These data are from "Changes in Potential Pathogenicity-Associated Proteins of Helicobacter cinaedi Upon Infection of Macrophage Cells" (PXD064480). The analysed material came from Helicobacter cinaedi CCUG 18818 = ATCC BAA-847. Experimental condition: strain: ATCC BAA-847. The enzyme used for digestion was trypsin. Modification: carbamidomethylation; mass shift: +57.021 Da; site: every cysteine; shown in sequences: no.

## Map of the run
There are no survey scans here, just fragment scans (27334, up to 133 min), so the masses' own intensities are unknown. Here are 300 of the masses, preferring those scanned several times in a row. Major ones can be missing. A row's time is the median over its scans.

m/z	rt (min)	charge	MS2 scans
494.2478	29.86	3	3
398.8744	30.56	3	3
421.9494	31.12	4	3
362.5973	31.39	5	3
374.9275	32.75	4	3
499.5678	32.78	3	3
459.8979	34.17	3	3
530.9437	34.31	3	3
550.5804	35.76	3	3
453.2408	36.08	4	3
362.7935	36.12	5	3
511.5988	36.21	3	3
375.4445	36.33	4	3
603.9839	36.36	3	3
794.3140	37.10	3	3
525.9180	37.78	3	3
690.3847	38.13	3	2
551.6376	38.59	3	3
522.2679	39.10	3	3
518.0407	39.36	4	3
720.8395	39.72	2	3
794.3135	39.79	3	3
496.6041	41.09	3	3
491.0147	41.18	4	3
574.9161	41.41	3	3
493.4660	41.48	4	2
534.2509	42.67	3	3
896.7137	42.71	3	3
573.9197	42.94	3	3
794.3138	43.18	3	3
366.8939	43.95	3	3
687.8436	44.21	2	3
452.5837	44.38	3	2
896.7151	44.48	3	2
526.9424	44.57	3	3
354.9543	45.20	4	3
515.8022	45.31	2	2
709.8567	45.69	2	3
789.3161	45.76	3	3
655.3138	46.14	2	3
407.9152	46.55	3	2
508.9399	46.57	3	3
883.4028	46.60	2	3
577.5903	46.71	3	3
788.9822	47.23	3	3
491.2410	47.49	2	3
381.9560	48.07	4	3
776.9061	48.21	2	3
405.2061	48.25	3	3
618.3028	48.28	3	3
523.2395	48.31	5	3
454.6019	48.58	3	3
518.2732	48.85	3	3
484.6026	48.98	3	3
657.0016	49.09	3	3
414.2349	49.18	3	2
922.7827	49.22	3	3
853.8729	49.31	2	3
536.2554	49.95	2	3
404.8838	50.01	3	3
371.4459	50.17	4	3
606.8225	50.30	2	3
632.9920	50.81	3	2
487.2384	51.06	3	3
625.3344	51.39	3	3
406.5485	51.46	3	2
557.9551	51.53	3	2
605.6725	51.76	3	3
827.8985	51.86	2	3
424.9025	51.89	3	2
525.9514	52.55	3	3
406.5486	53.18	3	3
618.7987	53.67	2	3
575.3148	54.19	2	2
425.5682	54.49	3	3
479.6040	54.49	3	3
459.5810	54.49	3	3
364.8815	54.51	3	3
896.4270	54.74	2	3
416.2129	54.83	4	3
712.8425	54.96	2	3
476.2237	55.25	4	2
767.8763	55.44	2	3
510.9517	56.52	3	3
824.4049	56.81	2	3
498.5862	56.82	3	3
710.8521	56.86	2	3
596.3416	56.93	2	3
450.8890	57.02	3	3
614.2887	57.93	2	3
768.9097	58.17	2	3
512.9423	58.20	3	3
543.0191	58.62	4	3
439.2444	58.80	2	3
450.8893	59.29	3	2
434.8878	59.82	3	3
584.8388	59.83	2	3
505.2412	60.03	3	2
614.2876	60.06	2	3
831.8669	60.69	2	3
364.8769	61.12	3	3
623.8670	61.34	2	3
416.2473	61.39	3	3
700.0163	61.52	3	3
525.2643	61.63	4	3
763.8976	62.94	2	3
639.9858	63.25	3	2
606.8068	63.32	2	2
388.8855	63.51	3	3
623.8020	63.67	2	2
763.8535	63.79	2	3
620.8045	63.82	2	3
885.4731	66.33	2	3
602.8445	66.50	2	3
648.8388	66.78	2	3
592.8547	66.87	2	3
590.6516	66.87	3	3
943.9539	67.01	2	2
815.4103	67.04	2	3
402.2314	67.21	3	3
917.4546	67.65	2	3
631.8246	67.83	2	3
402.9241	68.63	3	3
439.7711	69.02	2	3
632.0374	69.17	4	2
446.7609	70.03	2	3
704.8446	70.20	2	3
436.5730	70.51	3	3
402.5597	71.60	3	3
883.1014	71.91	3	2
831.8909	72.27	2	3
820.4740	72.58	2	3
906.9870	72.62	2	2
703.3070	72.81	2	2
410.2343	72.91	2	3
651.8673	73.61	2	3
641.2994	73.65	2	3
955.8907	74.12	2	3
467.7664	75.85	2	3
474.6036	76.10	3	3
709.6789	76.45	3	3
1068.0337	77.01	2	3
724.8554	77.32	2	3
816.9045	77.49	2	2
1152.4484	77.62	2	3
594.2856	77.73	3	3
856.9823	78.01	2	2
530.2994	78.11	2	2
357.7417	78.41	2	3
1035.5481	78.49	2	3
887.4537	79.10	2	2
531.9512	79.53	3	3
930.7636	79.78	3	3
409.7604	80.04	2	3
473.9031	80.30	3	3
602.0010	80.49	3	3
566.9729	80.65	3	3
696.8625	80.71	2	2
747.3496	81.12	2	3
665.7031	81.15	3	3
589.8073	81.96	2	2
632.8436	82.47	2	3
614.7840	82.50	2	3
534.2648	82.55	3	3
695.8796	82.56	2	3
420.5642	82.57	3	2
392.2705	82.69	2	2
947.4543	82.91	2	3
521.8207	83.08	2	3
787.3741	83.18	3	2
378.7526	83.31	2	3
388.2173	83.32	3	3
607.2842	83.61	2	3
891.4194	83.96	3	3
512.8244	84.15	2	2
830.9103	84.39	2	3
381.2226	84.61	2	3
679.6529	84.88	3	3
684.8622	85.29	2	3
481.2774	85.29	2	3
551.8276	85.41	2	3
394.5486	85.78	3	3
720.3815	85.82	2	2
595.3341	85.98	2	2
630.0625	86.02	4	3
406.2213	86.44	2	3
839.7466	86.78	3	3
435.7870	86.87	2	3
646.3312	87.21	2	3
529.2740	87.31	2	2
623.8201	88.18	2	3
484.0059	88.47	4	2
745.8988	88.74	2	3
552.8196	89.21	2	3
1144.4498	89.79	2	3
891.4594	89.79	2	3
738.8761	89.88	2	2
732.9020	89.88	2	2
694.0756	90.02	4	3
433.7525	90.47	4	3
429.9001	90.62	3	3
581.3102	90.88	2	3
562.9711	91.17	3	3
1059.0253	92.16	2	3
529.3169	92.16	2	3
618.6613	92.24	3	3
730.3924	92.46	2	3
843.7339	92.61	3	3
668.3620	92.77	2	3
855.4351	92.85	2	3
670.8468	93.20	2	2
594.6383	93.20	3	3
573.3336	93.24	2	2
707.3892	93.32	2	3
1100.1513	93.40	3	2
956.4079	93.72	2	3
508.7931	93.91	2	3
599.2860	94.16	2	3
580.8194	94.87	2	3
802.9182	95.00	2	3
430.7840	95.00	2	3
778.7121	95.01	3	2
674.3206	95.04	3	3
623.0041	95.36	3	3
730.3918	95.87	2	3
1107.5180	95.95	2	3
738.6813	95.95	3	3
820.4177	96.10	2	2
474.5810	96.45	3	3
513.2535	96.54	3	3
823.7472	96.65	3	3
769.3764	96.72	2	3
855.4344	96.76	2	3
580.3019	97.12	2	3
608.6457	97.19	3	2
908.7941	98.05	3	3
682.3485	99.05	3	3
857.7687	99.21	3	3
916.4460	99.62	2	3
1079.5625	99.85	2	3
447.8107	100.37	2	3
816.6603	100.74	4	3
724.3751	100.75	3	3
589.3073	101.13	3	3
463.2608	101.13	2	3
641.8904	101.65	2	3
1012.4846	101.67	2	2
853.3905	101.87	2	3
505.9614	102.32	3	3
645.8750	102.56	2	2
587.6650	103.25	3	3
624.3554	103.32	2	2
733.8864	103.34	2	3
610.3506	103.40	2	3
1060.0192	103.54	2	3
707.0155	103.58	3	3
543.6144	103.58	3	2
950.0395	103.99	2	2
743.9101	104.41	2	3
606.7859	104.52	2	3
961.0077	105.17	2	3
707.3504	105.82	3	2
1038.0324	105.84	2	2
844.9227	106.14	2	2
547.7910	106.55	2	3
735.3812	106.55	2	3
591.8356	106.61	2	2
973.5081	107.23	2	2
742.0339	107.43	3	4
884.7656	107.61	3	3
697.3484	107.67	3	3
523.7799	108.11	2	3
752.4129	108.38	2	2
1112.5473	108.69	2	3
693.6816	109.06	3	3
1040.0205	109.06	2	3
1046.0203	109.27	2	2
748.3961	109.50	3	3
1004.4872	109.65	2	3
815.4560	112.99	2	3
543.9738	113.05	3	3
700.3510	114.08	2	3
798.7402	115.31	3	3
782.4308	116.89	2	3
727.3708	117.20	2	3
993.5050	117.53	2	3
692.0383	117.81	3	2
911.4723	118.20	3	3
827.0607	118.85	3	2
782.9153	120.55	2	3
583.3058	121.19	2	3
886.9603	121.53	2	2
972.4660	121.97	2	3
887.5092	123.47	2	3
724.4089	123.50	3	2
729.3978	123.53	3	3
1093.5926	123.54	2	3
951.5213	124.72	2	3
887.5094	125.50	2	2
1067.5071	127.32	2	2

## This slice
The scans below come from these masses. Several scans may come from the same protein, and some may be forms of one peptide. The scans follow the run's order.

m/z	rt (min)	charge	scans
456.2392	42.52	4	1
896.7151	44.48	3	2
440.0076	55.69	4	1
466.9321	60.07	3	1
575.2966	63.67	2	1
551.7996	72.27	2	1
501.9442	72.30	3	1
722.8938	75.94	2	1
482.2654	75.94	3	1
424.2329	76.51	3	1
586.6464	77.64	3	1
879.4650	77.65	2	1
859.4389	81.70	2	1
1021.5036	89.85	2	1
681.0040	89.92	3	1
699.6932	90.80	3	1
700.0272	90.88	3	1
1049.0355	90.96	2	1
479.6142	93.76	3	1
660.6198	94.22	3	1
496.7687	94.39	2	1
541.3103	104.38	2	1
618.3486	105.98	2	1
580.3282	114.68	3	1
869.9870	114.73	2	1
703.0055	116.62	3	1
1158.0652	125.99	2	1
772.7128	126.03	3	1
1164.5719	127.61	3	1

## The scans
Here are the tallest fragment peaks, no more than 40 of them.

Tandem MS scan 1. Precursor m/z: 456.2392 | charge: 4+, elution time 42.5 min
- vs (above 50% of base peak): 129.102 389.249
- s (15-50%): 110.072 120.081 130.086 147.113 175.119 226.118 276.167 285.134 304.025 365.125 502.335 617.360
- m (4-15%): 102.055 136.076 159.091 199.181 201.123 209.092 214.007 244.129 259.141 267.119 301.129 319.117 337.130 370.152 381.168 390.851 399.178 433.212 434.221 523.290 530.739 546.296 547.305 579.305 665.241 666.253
Match: no confident match

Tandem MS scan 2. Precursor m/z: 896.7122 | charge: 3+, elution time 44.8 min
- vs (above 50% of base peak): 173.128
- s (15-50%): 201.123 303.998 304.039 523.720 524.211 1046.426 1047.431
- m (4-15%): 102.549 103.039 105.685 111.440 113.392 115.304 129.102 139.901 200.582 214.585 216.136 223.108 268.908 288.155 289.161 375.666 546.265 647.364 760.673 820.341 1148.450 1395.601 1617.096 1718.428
Match: not identified

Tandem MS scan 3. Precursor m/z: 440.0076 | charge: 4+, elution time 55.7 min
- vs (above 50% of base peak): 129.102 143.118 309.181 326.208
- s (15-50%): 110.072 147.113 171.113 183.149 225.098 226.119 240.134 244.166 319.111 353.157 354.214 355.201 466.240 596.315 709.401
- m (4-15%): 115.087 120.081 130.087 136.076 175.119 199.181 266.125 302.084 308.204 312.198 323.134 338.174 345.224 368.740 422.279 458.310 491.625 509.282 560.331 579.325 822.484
Match: GLNPQKPSILLSHQPK
Confidence in the match: very strong
Source protein: Calcineurin-like phosphoesterase domain-containing protein (HCBAA847_2244, A0AAI8MPM3)
Matched peaks: {"143.118": "a2", "129.102": "y1-H2O", "596.315": "y5", "709.401": "y6", "355.201": "y6(2+)", "110.072": "immonium H", "147.113": "y1", "353.157": "int(SHQ)", "226.119": "int(PQ)", "171.113": "b2", "244.166": "y2", "466.240": "int(LSHQ)", "225.098": "int(SH)", "354.214": "y3-H2O", "822.484": "y7", "266.125": "int(HQ)", "560.331": "y10(2+)", "130.087": "y1-NH3", "509.282": "y4", "491.625": "y13(3+)"}

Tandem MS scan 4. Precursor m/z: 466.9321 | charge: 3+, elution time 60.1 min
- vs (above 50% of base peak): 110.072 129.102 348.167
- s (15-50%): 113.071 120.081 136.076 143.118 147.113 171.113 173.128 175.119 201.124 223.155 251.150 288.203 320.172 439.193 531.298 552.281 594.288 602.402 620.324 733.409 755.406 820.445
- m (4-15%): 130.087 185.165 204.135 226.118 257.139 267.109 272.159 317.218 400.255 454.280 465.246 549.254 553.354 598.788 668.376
Match: KSIAMISDVHIGK
Confidence in the match: very strong
Source protein: Calcineurin-like phosphoesterase domain-containing protein (HCBAA847_2244, A0AAI8MPM3)
Matched peaks: {"110.072": "immonium H", "129.102": "y1-H2O", "531.298": "b5", "755.406": "y7", "439.193": "int(SDVH)", "147.113": "y1", "400.255": "b4", "130.087": "y1-NH3", "465.246": "int(DVHI)", "454.280": "y4", "553.354": "y5", "317.218": "y3", "204.135": "y2", "272.159": "int(SIA)", "668.376": "y6"}

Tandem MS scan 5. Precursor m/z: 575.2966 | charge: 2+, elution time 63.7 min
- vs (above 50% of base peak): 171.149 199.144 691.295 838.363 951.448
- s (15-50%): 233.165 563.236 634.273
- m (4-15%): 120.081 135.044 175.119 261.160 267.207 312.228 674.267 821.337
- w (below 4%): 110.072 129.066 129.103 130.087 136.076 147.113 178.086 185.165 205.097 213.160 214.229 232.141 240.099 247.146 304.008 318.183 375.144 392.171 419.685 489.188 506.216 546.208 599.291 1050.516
Match: VVIFGAGNCGR
Confidence in the match: very strong
Source protein: Methyltransferase (HCCG_01243, A0ABN0BAZ7)
Matched peaks: {"838.363": "y8", "691.295": "y7", "199.144": "b2", "171.149": "a2", "951.448": "y9", "563.236": "y5", "233.165": "int(IF-CO)", "634.273": "y6", "120.081": "immonium F", "312.228": "b3", "821.337": "y8-NH3", "175.119": "y1", "674.267": "y7-NH3", "261.160": "int(IF)", "185.165": "int(VI-CO)", "419.685": "y8(2+)", "506.216": "y4", "205.097": "int(FG)", "318.183": "int(IFG)", "1050.516": "y10", "232.141": "y2", "392.171": "y3", "129.066": "int(GA)", "213.160": "int(VI)", "546.208": "y5-NH3", "489.188": "y4-NH3", "375.144": "y3-NH3"}

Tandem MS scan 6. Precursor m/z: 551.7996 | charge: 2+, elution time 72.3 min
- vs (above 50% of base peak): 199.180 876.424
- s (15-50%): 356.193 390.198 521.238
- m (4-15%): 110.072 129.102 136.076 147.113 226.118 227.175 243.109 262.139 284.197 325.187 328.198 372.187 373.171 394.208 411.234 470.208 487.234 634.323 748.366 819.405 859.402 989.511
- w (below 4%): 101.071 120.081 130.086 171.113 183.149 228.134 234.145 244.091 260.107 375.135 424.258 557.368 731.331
Match: LIGANLMQDK
Confidence in the match: very strong
Source protein: Methyltransferase (HCCG_01243, A0ABN0BAZ7)
Matched peaks: {"199.180": "a2", "876.424": "y8", "521.238": "y4", "390.198": "y3", "356.193": "int(IGAN)", "373.171": "y3-NH3", "227.175": "b2", "243.109": "int(GAN)", "748.366": "y6", "372.187": "y3-H2O", "129.102": "y1-H2O", "634.323": "y5", "989.511": "y9", "262.139": "y2", "487.234": "int(NLMQ)", "284.197": "b3", "819.405": "y7", "147.113": "y1", "859.402": "y8-NH3", "228.134": "int(NL)", "375.135": "int(MQD)", "171.113": "int(IG)", "130.086": "y1-NH3", "244.091": "int(QD)", "260.107": "int(MQ)", "101.071": "immonium Q"}

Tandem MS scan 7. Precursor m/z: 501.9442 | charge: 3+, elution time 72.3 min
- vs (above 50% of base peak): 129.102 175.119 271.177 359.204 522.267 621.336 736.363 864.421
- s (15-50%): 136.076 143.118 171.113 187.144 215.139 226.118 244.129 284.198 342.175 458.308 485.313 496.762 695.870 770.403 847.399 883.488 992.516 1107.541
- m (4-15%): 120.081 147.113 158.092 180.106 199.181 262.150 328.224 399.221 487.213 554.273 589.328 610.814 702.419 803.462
Match: IGLLDKQDVYPSR
Confidence in the match: very strong
Source protein: Probable ABC transporter ATP-binding protein PEB1C (glnQ, A0AAI8MLV4)
Matched peaks: {"359.204": "y3", "175.119": "y1", "864.421": "y7", "522.267": "y4", "736.363": "y6", "621.336": "y5", "171.113": "b2", "136.076": "immonium Y", "1107.541": "y9", "695.870": "y12(2+)", "143.118": "a2", "244.129": "int(DK)", "284.198": "b3", "992.516": "y8", "496.762": "y8(2+)", "883.488": "b8", "847.399": "y7-NH3", "342.175": "y3-NH3", "554.273": "y9(2+)", "610.814": "y10(2+)", "399.221": "int(GLLD)", "158.092": "y1-NH3", "262.150": "y2", "487.213": "int(DKQD)", "180.106": "y3(2+)"}

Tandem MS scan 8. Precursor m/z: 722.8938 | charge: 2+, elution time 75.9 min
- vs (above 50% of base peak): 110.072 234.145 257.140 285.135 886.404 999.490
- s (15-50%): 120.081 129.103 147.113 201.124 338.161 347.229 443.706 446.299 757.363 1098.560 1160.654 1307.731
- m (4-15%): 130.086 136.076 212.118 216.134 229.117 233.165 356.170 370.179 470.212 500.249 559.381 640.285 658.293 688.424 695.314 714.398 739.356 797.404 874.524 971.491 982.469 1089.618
Match: HFANTSVELVLSK
Confidence in the match: very strong
Source protein: Methyltransferase (HCCG_01243, A0ABN0BAZ7)
Matched peaks: {"110.072": "immonium H", "285.135": "b2", "257.140": "a2", "886.404": "b8", "234.145": "y2", "999.490": "b9", "1160.654": "y11", "347.229": "y3", "129.103": "y1-H2O", "147.113": "y1", "338.161": "b3-H2O", "1098.560": "b10", "201.124": "int(LS)", "443.706": "b8(2+)", "1307.731": "y12", "120.081": "immonium F", "446.299": "y4", "757.363": "b7", "229.117": "int(VE)", "130.086": "y1-NH3", "370.179": "b7-H2O(2+)", "1089.618": "y10", "559.381": "y5", "739.356": "b7-H2O", "216.134": "y2-H2O", "500.249": "b9(2+)", "356.170": "b3", "688.424": "y6", "470.212": "b4", "982.469": "b9-NH3", "658.293": "b6", "640.285": "b6-H2O", "874.524": "y8", "971.491": "a9"}

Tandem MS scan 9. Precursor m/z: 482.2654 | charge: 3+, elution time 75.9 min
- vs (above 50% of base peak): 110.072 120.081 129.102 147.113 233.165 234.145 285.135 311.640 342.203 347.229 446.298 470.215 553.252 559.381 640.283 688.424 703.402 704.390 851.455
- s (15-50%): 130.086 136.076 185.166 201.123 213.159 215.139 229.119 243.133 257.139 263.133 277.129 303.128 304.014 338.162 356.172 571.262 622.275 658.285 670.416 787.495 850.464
The same neutral mass as scan 8, in a different charge state and at about the same time. The peaks in common include scan 8's b3, b4, y1, y2, y3, y4, y5 and y6.
Match: HFANTSVELVLSK
Confidence in the match: very strong
Source protein: Methyltransferase (HCCG_01243, A0ABN0BAZ7)
Matched peaks: {"120.081": "immonium F", "285.135": "b2", "234.145": "y2", "347.229": "y3", "688.424": "y6", "129.102": "y1-H2O", "470.215": "b4", "553.252": "b5-H2O", "342.203": "int(VEL)", "147.113": "y1", "559.381": "y5", "446.298": "y4", "640.283": "b6-H2O", "110.072": "immonium H", "356.172": "b3", "787.495": "y7", "243.133": "int(EL)", "338.162": "b3-H2O", "571.262": "b5", "277.129": "b5-H2O(2+)", "201.123": "int(LS)", "229.119": "int(VE)", "257.139": "a2", "215.139": "y4-NH3(2+)", "213.159": "int(LV)", "130.086": "y1-NH3", "303.128": "int(NTS)", "185.166": "int(LV-CO)", "670.416": "y6-H2O"}

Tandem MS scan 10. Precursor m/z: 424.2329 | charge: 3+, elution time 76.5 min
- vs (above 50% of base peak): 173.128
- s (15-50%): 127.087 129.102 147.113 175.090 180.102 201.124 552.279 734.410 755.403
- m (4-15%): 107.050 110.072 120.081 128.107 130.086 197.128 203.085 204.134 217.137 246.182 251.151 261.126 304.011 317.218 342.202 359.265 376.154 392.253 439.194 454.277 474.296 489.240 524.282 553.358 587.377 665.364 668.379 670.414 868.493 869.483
Against scan 4, this peptide measures about 128.10 Da lighter. Shared peaks include that scan's y1, y2, y3, y4, y6 and y7.
Match: SIAMISDVHIGK
Confidence in the match: very strong
Source protein: Calcineurin-like phosphoesterase domain-containing protein (HCBAA847_2244, A0AAI8MPM3)
Matched peaks: {"173.128": "a2", "755.403": "y7", "147.113": "y1", "201.124": "b2", "129.102": "y1-H2O", "439.194": "int(SDVH)", "130.086": "y1-NH3", "868.493": "y8", "110.072": "immonium H", "454.277": "y4", "317.218": "y3", "204.134": "y2", "668.379": "y6"}
Looks chimeric with: IM(+15.99)IDLVK, 2+, precursor 424.25. Ions: y2 246.182, b2 261.126, y3 359.265, y4 474.296, b4 489.240, y5 587.377, y6 734.410

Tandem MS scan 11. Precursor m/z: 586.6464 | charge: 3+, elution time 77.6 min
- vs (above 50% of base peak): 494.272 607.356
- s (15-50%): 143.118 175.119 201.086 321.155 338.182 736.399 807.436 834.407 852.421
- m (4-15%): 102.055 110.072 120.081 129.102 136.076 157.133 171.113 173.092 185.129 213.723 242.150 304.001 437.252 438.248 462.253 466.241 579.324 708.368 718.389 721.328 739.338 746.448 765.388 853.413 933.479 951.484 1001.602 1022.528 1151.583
Match: ISQHLEGSVAELGVYR
Confidence in the match: very strong
Source protein: Methyltransferase (HCCG_01243, A0ABN0BAZ7)
Matched peaks: {"494.272": "y4", "607.356": "y5", "807.436": "y7", "736.399": "y6", "834.407": "b8-H2O", "852.421": "b8", "175.119": "y1", "201.086": "int(AE)", "338.182": "y2", "321.155": "y2-NH3", "143.118": "int(VA-CO)", "579.324": "b5", "933.479": "b9-H2O", "136.076": "immonium Y", "466.241": "b4", "173.092": "int(AE-CO)", "437.252": "y3", "1022.528": "b10", "171.113": "int(VA)", "708.368": "b6", "102.055": "immonium E", "438.248": "a4", "718.389": "y6-H2O", "951.484": "b9", "110.072": "immonium H", "765.388": "b7"}

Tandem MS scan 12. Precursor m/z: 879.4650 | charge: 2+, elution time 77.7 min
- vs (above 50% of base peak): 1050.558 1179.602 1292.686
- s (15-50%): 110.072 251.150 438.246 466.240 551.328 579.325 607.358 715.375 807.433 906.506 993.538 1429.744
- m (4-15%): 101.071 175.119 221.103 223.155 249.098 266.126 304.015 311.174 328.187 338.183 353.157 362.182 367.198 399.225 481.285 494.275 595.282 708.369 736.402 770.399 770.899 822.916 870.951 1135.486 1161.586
Same neutral mass as scan 11, in a different charge state and at about the same time. Shared peaks include that scan's b5, b6, y1, y2, y4, y5, y6 and y7.
Match: ISQHLEGSVAELGVYR
Confidence in the match: very strong
Source protein: Methyltransferase (HCCG_01243, A0ABN0BAZ7)
Matched peaks: {"1179.602": "y11", "1050.558": "y10", "1292.686": "y12", "466.240": "b4", "110.072": "immonium H", "438.246": "a4", "715.375": "y13(2+)", "579.325": "b5", "807.433": "y7", "551.328": "a5", "251.150": "int(HL)", "607.358": "y5", "1429.744": "y13", "993.538": "y9", "906.506": "y8", "175.119": "y1", "1161.586": "y11-H2O", "708.369": "b6", "770.899": "y14-NH3(2+)", "223.155": "int(HL-CO)", "353.157": "int(SQH)", "494.275": "y4", "101.071": "immonium Q", "870.951": "precursor-NH3(2+)", "736.402": "y6", "399.225": "int(ELGV)", "770.399": "y14-H2O(2+)", "822.916": "y15(2+)", "311.174": "b3-H2O", "338.183": "y2", "266.126": "int(QH)"}

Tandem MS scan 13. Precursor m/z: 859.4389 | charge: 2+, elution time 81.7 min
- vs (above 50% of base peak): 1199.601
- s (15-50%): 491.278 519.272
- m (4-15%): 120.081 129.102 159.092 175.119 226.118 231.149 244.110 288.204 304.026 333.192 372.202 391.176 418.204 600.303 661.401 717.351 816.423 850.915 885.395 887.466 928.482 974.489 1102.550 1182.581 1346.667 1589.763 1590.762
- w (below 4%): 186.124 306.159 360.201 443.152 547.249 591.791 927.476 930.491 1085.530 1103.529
Match: KGWFPQSAVGLENER
Confidence in the match: very strong
Source protein: Methyltransferase (HCCG_01243, A0ABN0BAZ7)
Matched peaks: {"1199.601": "y11", "519.272": "b4", "491.278": "a4", "974.489": "y9", "1346.667": "y12", "717.351": "y6", "372.202": "b3", "175.119": "y1", "887.466": "y8", "816.423": "y7", "244.110": "int(GW)", "1102.550": "y10", "1590.762": "y14 M+1", "418.204": "y3", "1589.763": "y14", "600.303": "y11(2+)", "226.118": "int(PQ)", "1182.581": "y11-NH3", "391.176": "int(GWF)", "850.915": "precursor-NH3(2+)", "159.092": "immonium W", "120.081": "immonium F", "186.124": "b2", "1085.530": "y10-NH3", "547.249": "y4", "591.791": "y11-NH3(2+)"}

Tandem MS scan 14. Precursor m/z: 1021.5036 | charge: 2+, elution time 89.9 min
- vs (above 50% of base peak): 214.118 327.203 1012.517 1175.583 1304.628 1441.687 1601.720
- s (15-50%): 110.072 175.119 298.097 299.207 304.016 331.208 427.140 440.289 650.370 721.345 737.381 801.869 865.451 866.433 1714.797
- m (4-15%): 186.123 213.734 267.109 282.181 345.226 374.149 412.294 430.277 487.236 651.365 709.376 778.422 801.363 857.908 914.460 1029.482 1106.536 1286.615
Match: GGVILCHEYFSQGYVGVR selected as M+1
Confidence in the match: very strong
Source protein: Methyltransferase (HCCG_01243, A0ABN0BAZ7)
Matched peaks: {"1175.583": "y10", "1441.687": "y12", "1304.628": "y11", "214.118": "b3", "1012.517": "y9", "327.203": "b4", "1601.720": "y13", "865.451": "y8", "299.207": "a4", "866.433": "b8", "175.119": "y1", "1714.797": "y14", "721.345": "y12(2+)", "650.370": "y6", "298.097": "int(CH)", "737.381": "b7", "440.289": "b5", "331.208": "y3", "801.869": "y13(2+) M+1", "110.072": "immonium H", "427.140": "int(CHE)", "267.109": "int(HE)", "801.363": "y13(2+)", "857.908": "y14(2+)", "778.422": "y7", "186.123": "a3", "1029.482": "b9", "412.294": "a5", "430.277": "y4", "1286.615": "y11-H2O", "914.460": "y15(2+)"}

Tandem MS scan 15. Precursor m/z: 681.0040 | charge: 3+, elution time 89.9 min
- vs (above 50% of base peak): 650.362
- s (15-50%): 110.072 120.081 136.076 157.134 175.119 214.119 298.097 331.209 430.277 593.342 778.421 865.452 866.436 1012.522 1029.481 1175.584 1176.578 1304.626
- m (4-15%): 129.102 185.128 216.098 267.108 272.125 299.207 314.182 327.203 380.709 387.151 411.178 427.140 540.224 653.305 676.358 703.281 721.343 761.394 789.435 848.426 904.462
Match: GGVILCHEYFSQGYVGVR
Confidence in the match: very strong
Source protein: Methyltransferase (HCCG_01243, A0ABN0BAZ7)
Matched peaks: {"650.362": "y6", "865.452": "y8", "120.081": "immonium F", "1176.578": "y10 M+1", "1175.584": "y10", "214.119": "b3", "778.421": "y7", "430.277": "y4", "331.209": "y3", "1012.522": "y9", "136.076": "immonium Y", "1029.481": "b9", "175.119": "y1", "593.342": "y5", "1304.626": "y11", "298.097": "int(CH)", "110.072": "immonium H", "761.394": "y7-NH3", "427.140": "int(CHE)", "540.224": "int(LCHE)", "327.203": "b4", "267.108": "int(HE)", "848.426": "y8-NH3", "299.207": "a4", "314.182": "y3-NH3", "721.343": "y12(2+)", "411.178": "int(LCH)", "216.098": "int(SQ)"}

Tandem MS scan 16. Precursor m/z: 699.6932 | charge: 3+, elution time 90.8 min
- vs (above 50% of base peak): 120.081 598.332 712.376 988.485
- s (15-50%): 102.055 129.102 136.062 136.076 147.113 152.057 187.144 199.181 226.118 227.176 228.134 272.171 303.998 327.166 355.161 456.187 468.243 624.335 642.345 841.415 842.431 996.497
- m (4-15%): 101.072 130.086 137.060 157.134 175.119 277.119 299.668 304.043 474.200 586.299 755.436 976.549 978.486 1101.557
Match: IIEQGTPQEIFENPQTPR
Confidence in the match: very strong
Source protein: Probable ABC transporter ATP-binding protein PEB1C (glnQ, A0AAI8MLV4)
Matched peaks: {"598.332": "y5", "988.485": "y8", "120.081": "immonium F", "712.376": "y6", "841.415": "y7", "226.118": "int(PQ)", "355.161": "int(PQE)", "199.181": "a2", "272.171": "y2", "227.176": "b2", "996.497": "b9", "468.243": "int(PQEI)", "102.055": "immonium E", "642.345": "b6", "624.335": "b6-H2O", "327.166": "int(TPQ)", "175.119": "y1", "1101.557": "y9", "277.119": "int(FE)", "299.668": "y5(2+)", "101.072": "immonium Q", "978.486": "b9-H2O"}

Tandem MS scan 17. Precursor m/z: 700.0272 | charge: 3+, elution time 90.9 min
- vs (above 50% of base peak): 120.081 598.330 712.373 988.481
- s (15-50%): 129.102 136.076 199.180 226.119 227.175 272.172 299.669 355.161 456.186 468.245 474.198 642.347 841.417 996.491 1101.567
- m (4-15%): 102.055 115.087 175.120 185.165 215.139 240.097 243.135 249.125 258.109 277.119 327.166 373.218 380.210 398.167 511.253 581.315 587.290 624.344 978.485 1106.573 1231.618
Match: IIEQGTPQEIFENPQTPR selected as M+1
Confidence in the match: very strong
Source protein: Probable ABC transporter ATP-binding protein PEB1C (glnQ, A0AAI8MLV4)
Matched peaks: {"598.330": "y5", "988.481": "y8", "120.081": "immonium F", "712.373": "y6", "841.417": "y7", "355.161": "int(PQE)", "226.119": "int(PQ)", "199.180": "a2", "272.172": "y2", "642.347": "b6", "227.175": "b2", "299.669": "y5(2+)", "996.491": "b9", "1101.567": "y9", "468.245": "int(PQEI)", "373.218": "y3", "327.166": "int(TPQ)", "277.119": "int(FE)", "249.125": "int(FE-CO)", "175.120": "y1", "258.109": "int(EQ)", "102.055": "immonium E", "240.097": "int(EQ-H2O)", "243.135": "int(IE)", "215.139": "int(IE-CO)", "978.485": "b9-H2O"}

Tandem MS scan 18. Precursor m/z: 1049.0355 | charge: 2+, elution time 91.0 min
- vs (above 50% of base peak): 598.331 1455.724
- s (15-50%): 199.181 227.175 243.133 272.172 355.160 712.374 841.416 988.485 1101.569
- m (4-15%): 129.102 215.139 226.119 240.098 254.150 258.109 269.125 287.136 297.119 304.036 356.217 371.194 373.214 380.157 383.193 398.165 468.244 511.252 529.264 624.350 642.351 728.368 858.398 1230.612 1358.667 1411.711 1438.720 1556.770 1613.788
Same neutral mass as scan 16, in a different charge state and at about the same time. The peaks in common include that scan's b2, b6, y2, y5, y6, y7, y8 and y9.
Match: IIEQGTPQEIFENPQTPR
Confidence in the match: very strong
Source protein: Probable ABC transporter ATP-binding protein PEB1C (glnQ, A0AAI8MLV4)
Matched peaks: {"1455.724": "y12", "598.331": "y5", "988.485": "y8", "712.374": "y6", "272.172": "y2", "199.181": "a2", "1101.569": "y9", "227.175": "b2", "243.133": "int(IE)", "841.416": "y7", "355.160": "int(PQE)", "1230.612": "y10", "1613.788": "y14", "240.098": "int(EQ-H2O)", "226.119": "int(PQ)", "468.244": "int(PQEI)", "356.217": "b3", "215.139": "int(IE-CO)", "728.368": "y12(2+)", "258.109": "int(EQ)", "269.125": "int(QGT-H2O)", "371.194": "int(IEQ)", "1556.770": "y13", "1358.667": "y11", "642.351": "b6", "287.136": "int(QGT)"}

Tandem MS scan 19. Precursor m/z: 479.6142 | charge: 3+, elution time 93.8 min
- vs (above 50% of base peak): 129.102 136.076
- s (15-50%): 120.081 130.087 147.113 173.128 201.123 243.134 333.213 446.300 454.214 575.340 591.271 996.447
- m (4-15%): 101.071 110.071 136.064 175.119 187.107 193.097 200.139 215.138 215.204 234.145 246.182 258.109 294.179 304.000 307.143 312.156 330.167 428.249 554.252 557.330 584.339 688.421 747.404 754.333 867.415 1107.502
Match: AKIDVGYIELSVK selected as M+2
Confidence in the match: very strong
Source protein: Methyltransferase (HCCG_01243, A0ABN0BAZ7)
Matched peaks: {"136.076": "immonium Y", "129.102": "y1-H2O", "575.340": "y5", "147.113": "y1", "173.128": "int(LS-CO)", "333.213": "y3", "130.087": "y1-NH3", "243.134": "int(IE)", "446.300": "y4", "201.123": "int(LS)", "557.330": "y5-H2O", "688.421": "y6", "215.138": "y4-NH3(2+)", "584.339": "b6", "747.404": "b7", "246.182": "y2", "312.156": "int(ELS-H2O)", "200.139": "b2", "187.107": "int(SV)", "428.249": "b4", "330.167": "int(ELS)"}

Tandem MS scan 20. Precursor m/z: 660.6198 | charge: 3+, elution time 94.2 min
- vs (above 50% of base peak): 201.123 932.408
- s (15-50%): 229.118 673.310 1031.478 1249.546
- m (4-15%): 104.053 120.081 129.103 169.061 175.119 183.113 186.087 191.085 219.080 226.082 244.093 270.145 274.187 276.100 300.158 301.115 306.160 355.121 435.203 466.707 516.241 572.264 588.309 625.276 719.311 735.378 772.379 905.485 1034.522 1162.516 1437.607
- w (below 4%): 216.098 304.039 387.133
Match: DLANEGMSMVCVTHEMR
Confidence in the match: very strong
Source protein: Probable ABC transporter ATP-binding protein PEB1C (glnQ, A0AAI8MLV4)
Matched peaks: {"201.123": "a2", "932.408": "y7", "229.118": "b2", "1031.478": "y8", "673.310": "y5", "1249.546": "y10", "772.379": "y6", "1162.516": "y9", "306.160": "y2", "572.264": "y4", "625.276": "y10(2+)", "244.093": "int(NE)", "175.119": "y1", "516.241": "y8(2+)", "186.087": "int(AN)", "466.707": "y7(2+)", "435.203": "y3", "301.115": "int(NEG)", "219.080": "int(MS)", "300.158": "b3", "276.100": "int(GMS)", "226.082": "int(NE-H2O)", "719.311": "y12(2+)", "1437.607": "y12", "191.085": "int(MS-CO)", "104.053": "immonium M", "216.098": "int(NE-CO)"}

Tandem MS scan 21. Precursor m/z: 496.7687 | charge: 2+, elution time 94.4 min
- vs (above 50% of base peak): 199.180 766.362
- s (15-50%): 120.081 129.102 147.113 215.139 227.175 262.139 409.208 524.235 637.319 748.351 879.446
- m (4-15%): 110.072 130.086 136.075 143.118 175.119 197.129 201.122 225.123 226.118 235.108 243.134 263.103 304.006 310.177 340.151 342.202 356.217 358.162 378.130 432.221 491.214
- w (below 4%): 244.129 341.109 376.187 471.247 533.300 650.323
Match: LLELDFDK
Confidence in the match: very strong
Source protein: Methyltransferase (HCCG_01243, A0ABN0BAZ7)
Matched peaks: {"199.180": "a2", "766.362": "y6", "409.208": "y3", "637.319": "y5", "120.081": "immonium F", "262.139": "y2", "524.235": "y4", "147.113": "y1", "879.446": "y7", "227.175": "b2", "748.351": "y6-H2O", "129.102": "y1-H2O", "215.139": "int(LE-CO)", "243.134": "int(LE)", "340.151": "int(ELD-H2O)", "358.162": "int(ELD)", "130.086": "y1-NH3", "263.103": "int(DF)", "235.108": "int(DF-CO)", "225.123": "int(LE-H2O)", "491.214": "int(LDFD)", "378.130": "int(DFD)", "356.217": "b3", "244.129": "y2-H2O", "376.187": "int(LDF)", "471.247": "int(LELD)"}

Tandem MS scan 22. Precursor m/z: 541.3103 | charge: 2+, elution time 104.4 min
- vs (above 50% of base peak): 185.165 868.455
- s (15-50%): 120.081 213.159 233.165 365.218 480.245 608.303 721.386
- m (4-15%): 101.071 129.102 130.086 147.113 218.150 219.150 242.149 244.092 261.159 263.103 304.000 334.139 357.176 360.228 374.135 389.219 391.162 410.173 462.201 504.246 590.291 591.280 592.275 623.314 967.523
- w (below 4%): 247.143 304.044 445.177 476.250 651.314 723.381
Match: IVFLQDFAK selected as M+1
Confidence in the match: very strong
Source protein: Methyltransferase (HCCG_01243, A0ABN0BAZ7)
Matched peaks: {"185.165": "a2", "868.455": "y7", "120.081": "immonium F", "213.159": "b2", "721.386": "y6", "608.303": "y5", "480.245": "y4", "365.218": "y3", "233.165": "int(FL-CO)", "504.246": "int(FLQD)", "591.280": "y5-NH3", "244.092": "int(QD)", "147.113": "y1", "357.176": "int(LQD)", "218.150": "y2", "391.162": "int(QDF)", "967.523": "y8", "129.102": "y1-H2O", "261.159": "int(FL)", "590.291": "y5-H2O", "219.150": "int(VF-CO)", "263.103": "int(DF)", "389.219": "int(FLQ)", "242.149": "int(LQ)", "334.139": "int(DFA)", "462.201": "int(QDFA)", "101.071": "immonium Q", "360.228": "b3", "130.086": "y1-NH3", "247.143": "int(VF)"}

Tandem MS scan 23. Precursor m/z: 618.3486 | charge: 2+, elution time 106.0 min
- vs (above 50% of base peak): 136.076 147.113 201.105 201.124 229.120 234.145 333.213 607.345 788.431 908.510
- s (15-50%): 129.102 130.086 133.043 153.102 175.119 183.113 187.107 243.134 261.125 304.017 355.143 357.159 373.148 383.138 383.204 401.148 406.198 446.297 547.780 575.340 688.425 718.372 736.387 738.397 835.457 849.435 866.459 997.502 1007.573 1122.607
Match: IDVGYIELSVK
Confidence in the match: very strong
Source protein: Methyltransferase (HCCG_01243, A0ABN0BAZ7)
Matched peaks: {"229.120": "b2", "908.510": "y8", "136.076": "immonium Y", "201.124": "a2", "147.113": "y1", "333.213": "y3", "446.297": "y4", "575.340": "y5", "129.102": "y1-H2O", "688.425": "y6", "1007.573": "y9", "1122.607": "y10", "130.086": "y1-NH3", "406.198": "int(YIE)"}

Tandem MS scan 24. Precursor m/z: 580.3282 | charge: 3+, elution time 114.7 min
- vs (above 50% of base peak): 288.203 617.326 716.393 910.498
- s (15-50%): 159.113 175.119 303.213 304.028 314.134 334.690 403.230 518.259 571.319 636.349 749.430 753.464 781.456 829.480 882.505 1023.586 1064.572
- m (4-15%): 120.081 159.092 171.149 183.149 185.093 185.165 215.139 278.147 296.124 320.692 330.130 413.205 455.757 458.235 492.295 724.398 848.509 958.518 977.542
Match: SVDRIPIEIVVDDLR
Confidence in the match: very strong
Source protein: Uncharacterized protein (HCBAA847_1829, A0AAI8MPG9)
Matched peaks: {"910.498": "b8", "288.203": "y2", "617.326": "y5", "716.393": "y6", "571.319": "b5", "518.259": "y4", "781.456": "b7", "1023.586": "b9", "829.480": "y7", "403.230": "y3", "175.119": "y1", "159.113": "a2", "334.690": "b6(2+)", "882.505": "a8", "753.464": "a7", "958.518": "y8", "458.235": "b4", "455.757": "b8(2+)", "330.130": "int(VDD)"}

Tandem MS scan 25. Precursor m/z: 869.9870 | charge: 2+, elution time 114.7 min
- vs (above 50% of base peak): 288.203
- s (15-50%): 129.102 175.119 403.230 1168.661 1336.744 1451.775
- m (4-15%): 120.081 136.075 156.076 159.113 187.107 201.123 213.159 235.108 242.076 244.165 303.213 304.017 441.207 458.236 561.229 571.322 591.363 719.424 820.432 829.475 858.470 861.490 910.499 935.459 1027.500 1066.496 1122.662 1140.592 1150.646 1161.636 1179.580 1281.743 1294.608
Same neutral mass as scan 24, in a different charge state and at about the same time. The peaks in common include scan 24's b4, b5, b8, y1, y2, y3 and y7.
Match: SVDRIPIEIVVDDLR
Confidence in the match: very strong
Source protein: Uncharacterized protein (HCBAA847_1829, A0AAI8MPG9)
Matched peaks: {"288.203": "y2", "1451.775": "b13", "1168.661": "y10", "175.119": "y1", "403.230": "y3", "1336.744": "b12", "458.236": "b4", "719.424": "y12(2+)", "441.207": "b4-NH3", "910.499": "b8", "1150.646": "y10-H2O", "571.322": "b5", "1281.743": "y11", "159.113": "a2", "187.107": "b2", "829.475": "y7", "213.159": "int(IV)", "1122.662": "b10"}

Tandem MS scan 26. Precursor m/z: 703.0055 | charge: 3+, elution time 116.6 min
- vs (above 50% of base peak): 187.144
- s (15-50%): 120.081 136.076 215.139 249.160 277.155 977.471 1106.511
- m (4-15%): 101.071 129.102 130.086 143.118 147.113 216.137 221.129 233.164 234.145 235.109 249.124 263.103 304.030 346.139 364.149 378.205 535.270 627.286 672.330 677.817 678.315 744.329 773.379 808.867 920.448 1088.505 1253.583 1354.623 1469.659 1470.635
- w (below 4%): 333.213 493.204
Match: TLYLFDTFEGFTHSDVSK
Confidence in the match: very strong
Source protein: Methyltransferase (HCCG_01243, A0ABN0BAZ7)
Matched peaks: {"187.144": "a2", "136.076": "immonium Y", "215.139": "b2", "249.160": "int(LY-CO)", "977.471": "y9", "120.081": "immonium F", "1106.511": "y10", "277.155": "int(LY)", "773.379": "y7", "672.330": "y6", "234.145": "y2", "1253.583": "y11", "535.270": "y5", "378.205": "b3", "263.103": "int(FD)", "364.149": "int(FDT)", "346.139": "int(FDT-H2O)", "129.102": "y1-H2O", "1088.505": "y10-H2O", "147.113": "y1", "1469.659": "y13", "1354.623": "y12", "920.448": "y8", "130.086": "y1-NH3", "221.129": "int(TF-CO)", "235.109": "int(FD-CO)", "808.867": "y14(2+)", "678.315": "y12(2+) M+1", "627.286": "y11(2+)", "216.137": "y2-H2O", "249.124": "int(TF)", "677.817": "y12(2+)", "333.213": "y3"}

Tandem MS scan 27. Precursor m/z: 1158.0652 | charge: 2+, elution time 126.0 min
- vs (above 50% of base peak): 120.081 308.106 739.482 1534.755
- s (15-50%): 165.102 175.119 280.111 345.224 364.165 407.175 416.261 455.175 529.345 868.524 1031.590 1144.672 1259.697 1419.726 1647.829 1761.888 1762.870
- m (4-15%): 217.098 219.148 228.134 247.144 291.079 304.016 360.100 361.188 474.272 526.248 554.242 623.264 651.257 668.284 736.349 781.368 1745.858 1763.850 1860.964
Match: FCFVNLDCDLYEPILAGLR
Confidence in the match: very strong
Source protein: Methyltransferase (HCCG_01243, A0ABN0BAZ7)
Matched peaks: {"739.482": "y7", "308.106": "b2", "1534.755": "y13", "120.081": "immonium F", "455.175": "b3", "1031.590": "y9", "868.524": "y8", "1761.888": "y15", "1419.726": "y12", "1144.672": "y10", "416.261": "y4", "345.224": "y3", "1259.697": "y11", "529.345": "y5", "1647.829": "y14", "175.119": "y1", "407.175": "int(CFV)", "280.111": "a2", "651.257": "b5-NH3", "361.188": "int(FVN)", "554.242": "b4", "781.368": "b6", "526.248": "a4", "1860.964": "y16", "219.148": "int(FV-CO)", "228.134": "int(NL)", "247.144": "int(FV)", "668.284": "b5", "474.272": "int(FVNL)"}

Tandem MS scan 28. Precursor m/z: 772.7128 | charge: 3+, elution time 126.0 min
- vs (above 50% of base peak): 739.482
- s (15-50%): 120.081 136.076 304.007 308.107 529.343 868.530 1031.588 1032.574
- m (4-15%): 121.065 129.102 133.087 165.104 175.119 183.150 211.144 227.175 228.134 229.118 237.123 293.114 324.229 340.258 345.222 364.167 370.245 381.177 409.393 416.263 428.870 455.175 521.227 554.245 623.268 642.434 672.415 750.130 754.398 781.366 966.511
Match: FCFVNLDCDLYEPILAGLR selected as M+1
Confidence in the match: very strong
Source protein: Methyltransferase (HCCG_01243, A0ABN0BAZ7)
Matched peaks: {"739.482": "y7", "136.076": "immonium Y", "868.530": "y8", "1031.588": "y9", "529.343": "y5", "120.081": "immonium F", "308.107": "b2", "416.263": "y4", "183.150": "int(PI-CO)", "455.175": "b3", "211.144": "int(PI)", "781.366": "b6", "175.119": "y1", "227.175": "int(IL)", "228.134": "int(NL)", "370.245": "y7(2+)", "345.222": "y3", "324.229": "int(PIL)", "554.245": "b4", "642.434": "y6", "521.227": "int(DLYE)", "229.118": "int(LD)", "293.114": "int(YE)"}

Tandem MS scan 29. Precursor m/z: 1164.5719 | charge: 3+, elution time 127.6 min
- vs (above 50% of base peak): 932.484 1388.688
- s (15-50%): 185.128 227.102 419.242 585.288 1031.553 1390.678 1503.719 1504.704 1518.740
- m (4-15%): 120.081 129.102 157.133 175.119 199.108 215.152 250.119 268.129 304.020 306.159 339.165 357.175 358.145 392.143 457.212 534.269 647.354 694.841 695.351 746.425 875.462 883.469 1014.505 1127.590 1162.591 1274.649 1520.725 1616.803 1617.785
Match: ALMNKPEVMLFDEPTSALDPEMVGEVLDLMR selected as M+1
Confidence in the match: very strong
Source protein: Probable ABC transporter ATP-binding protein PEB1C (glnQ, A0AAI8MLV4)
Matched peaks: {"1388.688": "y12", "932.484": "y8", "585.288": "int(PTSALD)", "419.242": "y3", "1503.719": "y13", "1031.553": "y9", "227.102": "int(PE)", "1518.740": "b13", "185.128": "b2", "1162.591": "y10", "883.469": "b8", "746.425": "y6", "1616.803": "y14", "1014.505": "b9", "358.145": "int(PEM)", "1127.590": "b10", "199.108": "int(PT)", "357.175": "int(PTSA)", "534.269": "y4", "175.119": "y1", "157.133": "a2", "647.354": "y5", "694.841": "y12(2+)", "875.462": "y7", "120.081": "immonium F", "457.212": "int(PEVM)", "695.351": "b12(2+)", "1274.649": "b11", "306.159": "y2", "392.143": "int(FDE)"}

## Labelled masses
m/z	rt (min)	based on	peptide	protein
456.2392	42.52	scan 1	unlabelled	-
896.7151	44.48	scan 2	unlabelled	-
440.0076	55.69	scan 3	GLNPQKPSILLSHQPK	Calcineurin-like phosphoesterase domain-containing protein (A0AAI8MPM3)
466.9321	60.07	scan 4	KSIAMISDVHIGK	Calcineurin-like phosphoesterase domain-containing protein (A0AAI8MPM3)
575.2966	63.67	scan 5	VVIFGAGNCGR	Methyltransferase (A0ABN0BAZ7)
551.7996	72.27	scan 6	LIGANLMQDK	Methyltransferase (A0ABN0BAZ7)
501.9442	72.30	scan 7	IGLLDKQDVYPSR	glnQ
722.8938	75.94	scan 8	HFANTSVELVLSK	Methyltransferase (A0ABN0BAZ7)
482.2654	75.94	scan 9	HFANTSVELVLSK	Methyltransferase (A0ABN0BAZ7)
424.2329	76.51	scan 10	SIAMISDVHIGK	Calcineurin-like phosphoesterase domain-containing protein (A0AAI8MPM3)
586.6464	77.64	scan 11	ISQHLEGSVAELGVYR	Methyltransferase (A0ABN0BAZ7)
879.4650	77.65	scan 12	ISQHLEGSVAELGVYR	Methyltransferase (A0ABN0BAZ7)
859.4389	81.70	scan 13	KGWFPQSAVGLENER	Methyltransferase (A0ABN0BAZ7)
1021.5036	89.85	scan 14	GGVILCHEYFSQGYVGVR selected as M+1	Methyltransferase (A0ABN0BAZ7)
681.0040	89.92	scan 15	GGVILCHEYFSQGYVGVR	Methyltransferase (A0ABN0BAZ7)
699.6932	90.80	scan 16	IIEQGTPQEIFENPQTPR	glnQ
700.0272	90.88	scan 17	IIEQGTPQEIFENPQTPR selected as M+1	glnQ
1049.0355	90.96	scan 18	IIEQGTPQEIFENPQTPR	glnQ
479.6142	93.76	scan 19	AKIDVGYIELSVK selected as M+2	Methyltransferase (A0ABN0BAZ7)
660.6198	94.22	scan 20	DLANEGMSMVCVTHEMR	glnQ
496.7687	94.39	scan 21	LLELDFDK	Methyltransferase (A0ABN0BAZ7)
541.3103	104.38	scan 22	IVFLQDFAK selected as M+1	Methyltransferase (A0ABN0BAZ7)
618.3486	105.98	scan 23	IDVGYIELSVK	Methyltransferase (A0ABN0BAZ7)
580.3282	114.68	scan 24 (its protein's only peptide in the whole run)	SVDRIPIEIVVDDLR	Uncharacterized protein (A0AAI8MPG9) (rests on one peptide)
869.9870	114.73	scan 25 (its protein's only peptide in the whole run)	SVDRIPIEIVVDDLR	Uncharacterized protein (A0AAI8MPG9) (rests on one peptide)
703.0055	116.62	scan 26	TLYLFDTFEGFTHSDVSK	Methyltransferase (A0ABN0BAZ7)
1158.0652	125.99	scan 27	FCFVNLDCDLYEPILAGLR	Methyltransferase (A0ABN0BAZ7)
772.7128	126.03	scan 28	FCFVNLDCDLYEPILAGLR selected as M+1	Methyltransferase (A0ABN0BAZ7)
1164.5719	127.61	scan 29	ALMNKPEVMLFDEPTSALDPEMVGEVLDLMR selected as M+1	glnQ

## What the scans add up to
- Scans 3, 4 and 10: 3 peptides of Calcineurin-like phosphoesterase domain-containing protein (HCBAA847_2244, A0AAI8MPM3). These scans cover residues 173-185 and 301-316 of its 410 residues.
- Scans 5, 6, 8, 9, 11, 12, 13, 14, 15, 19, 21, 22, 23, 26, 27 and 28: 12 peptides of Methyltransferase (HCCG_01243, A0ABN0BAZ7). These scans cover residues 4-24, 64-71, 95-107, 110-134, 149-166, 178-190, 201-234 and 243-260 of its 290 residues.
- Scans 7, 16, 17, 18, 20 and 29: 4 peptides of Probable ABC transporter ATP-binding protein PEB1C (glnQ, A0AAI8MLV4). These scans cover residues 128-140, 154-201 and 218-235 of its 245 residues.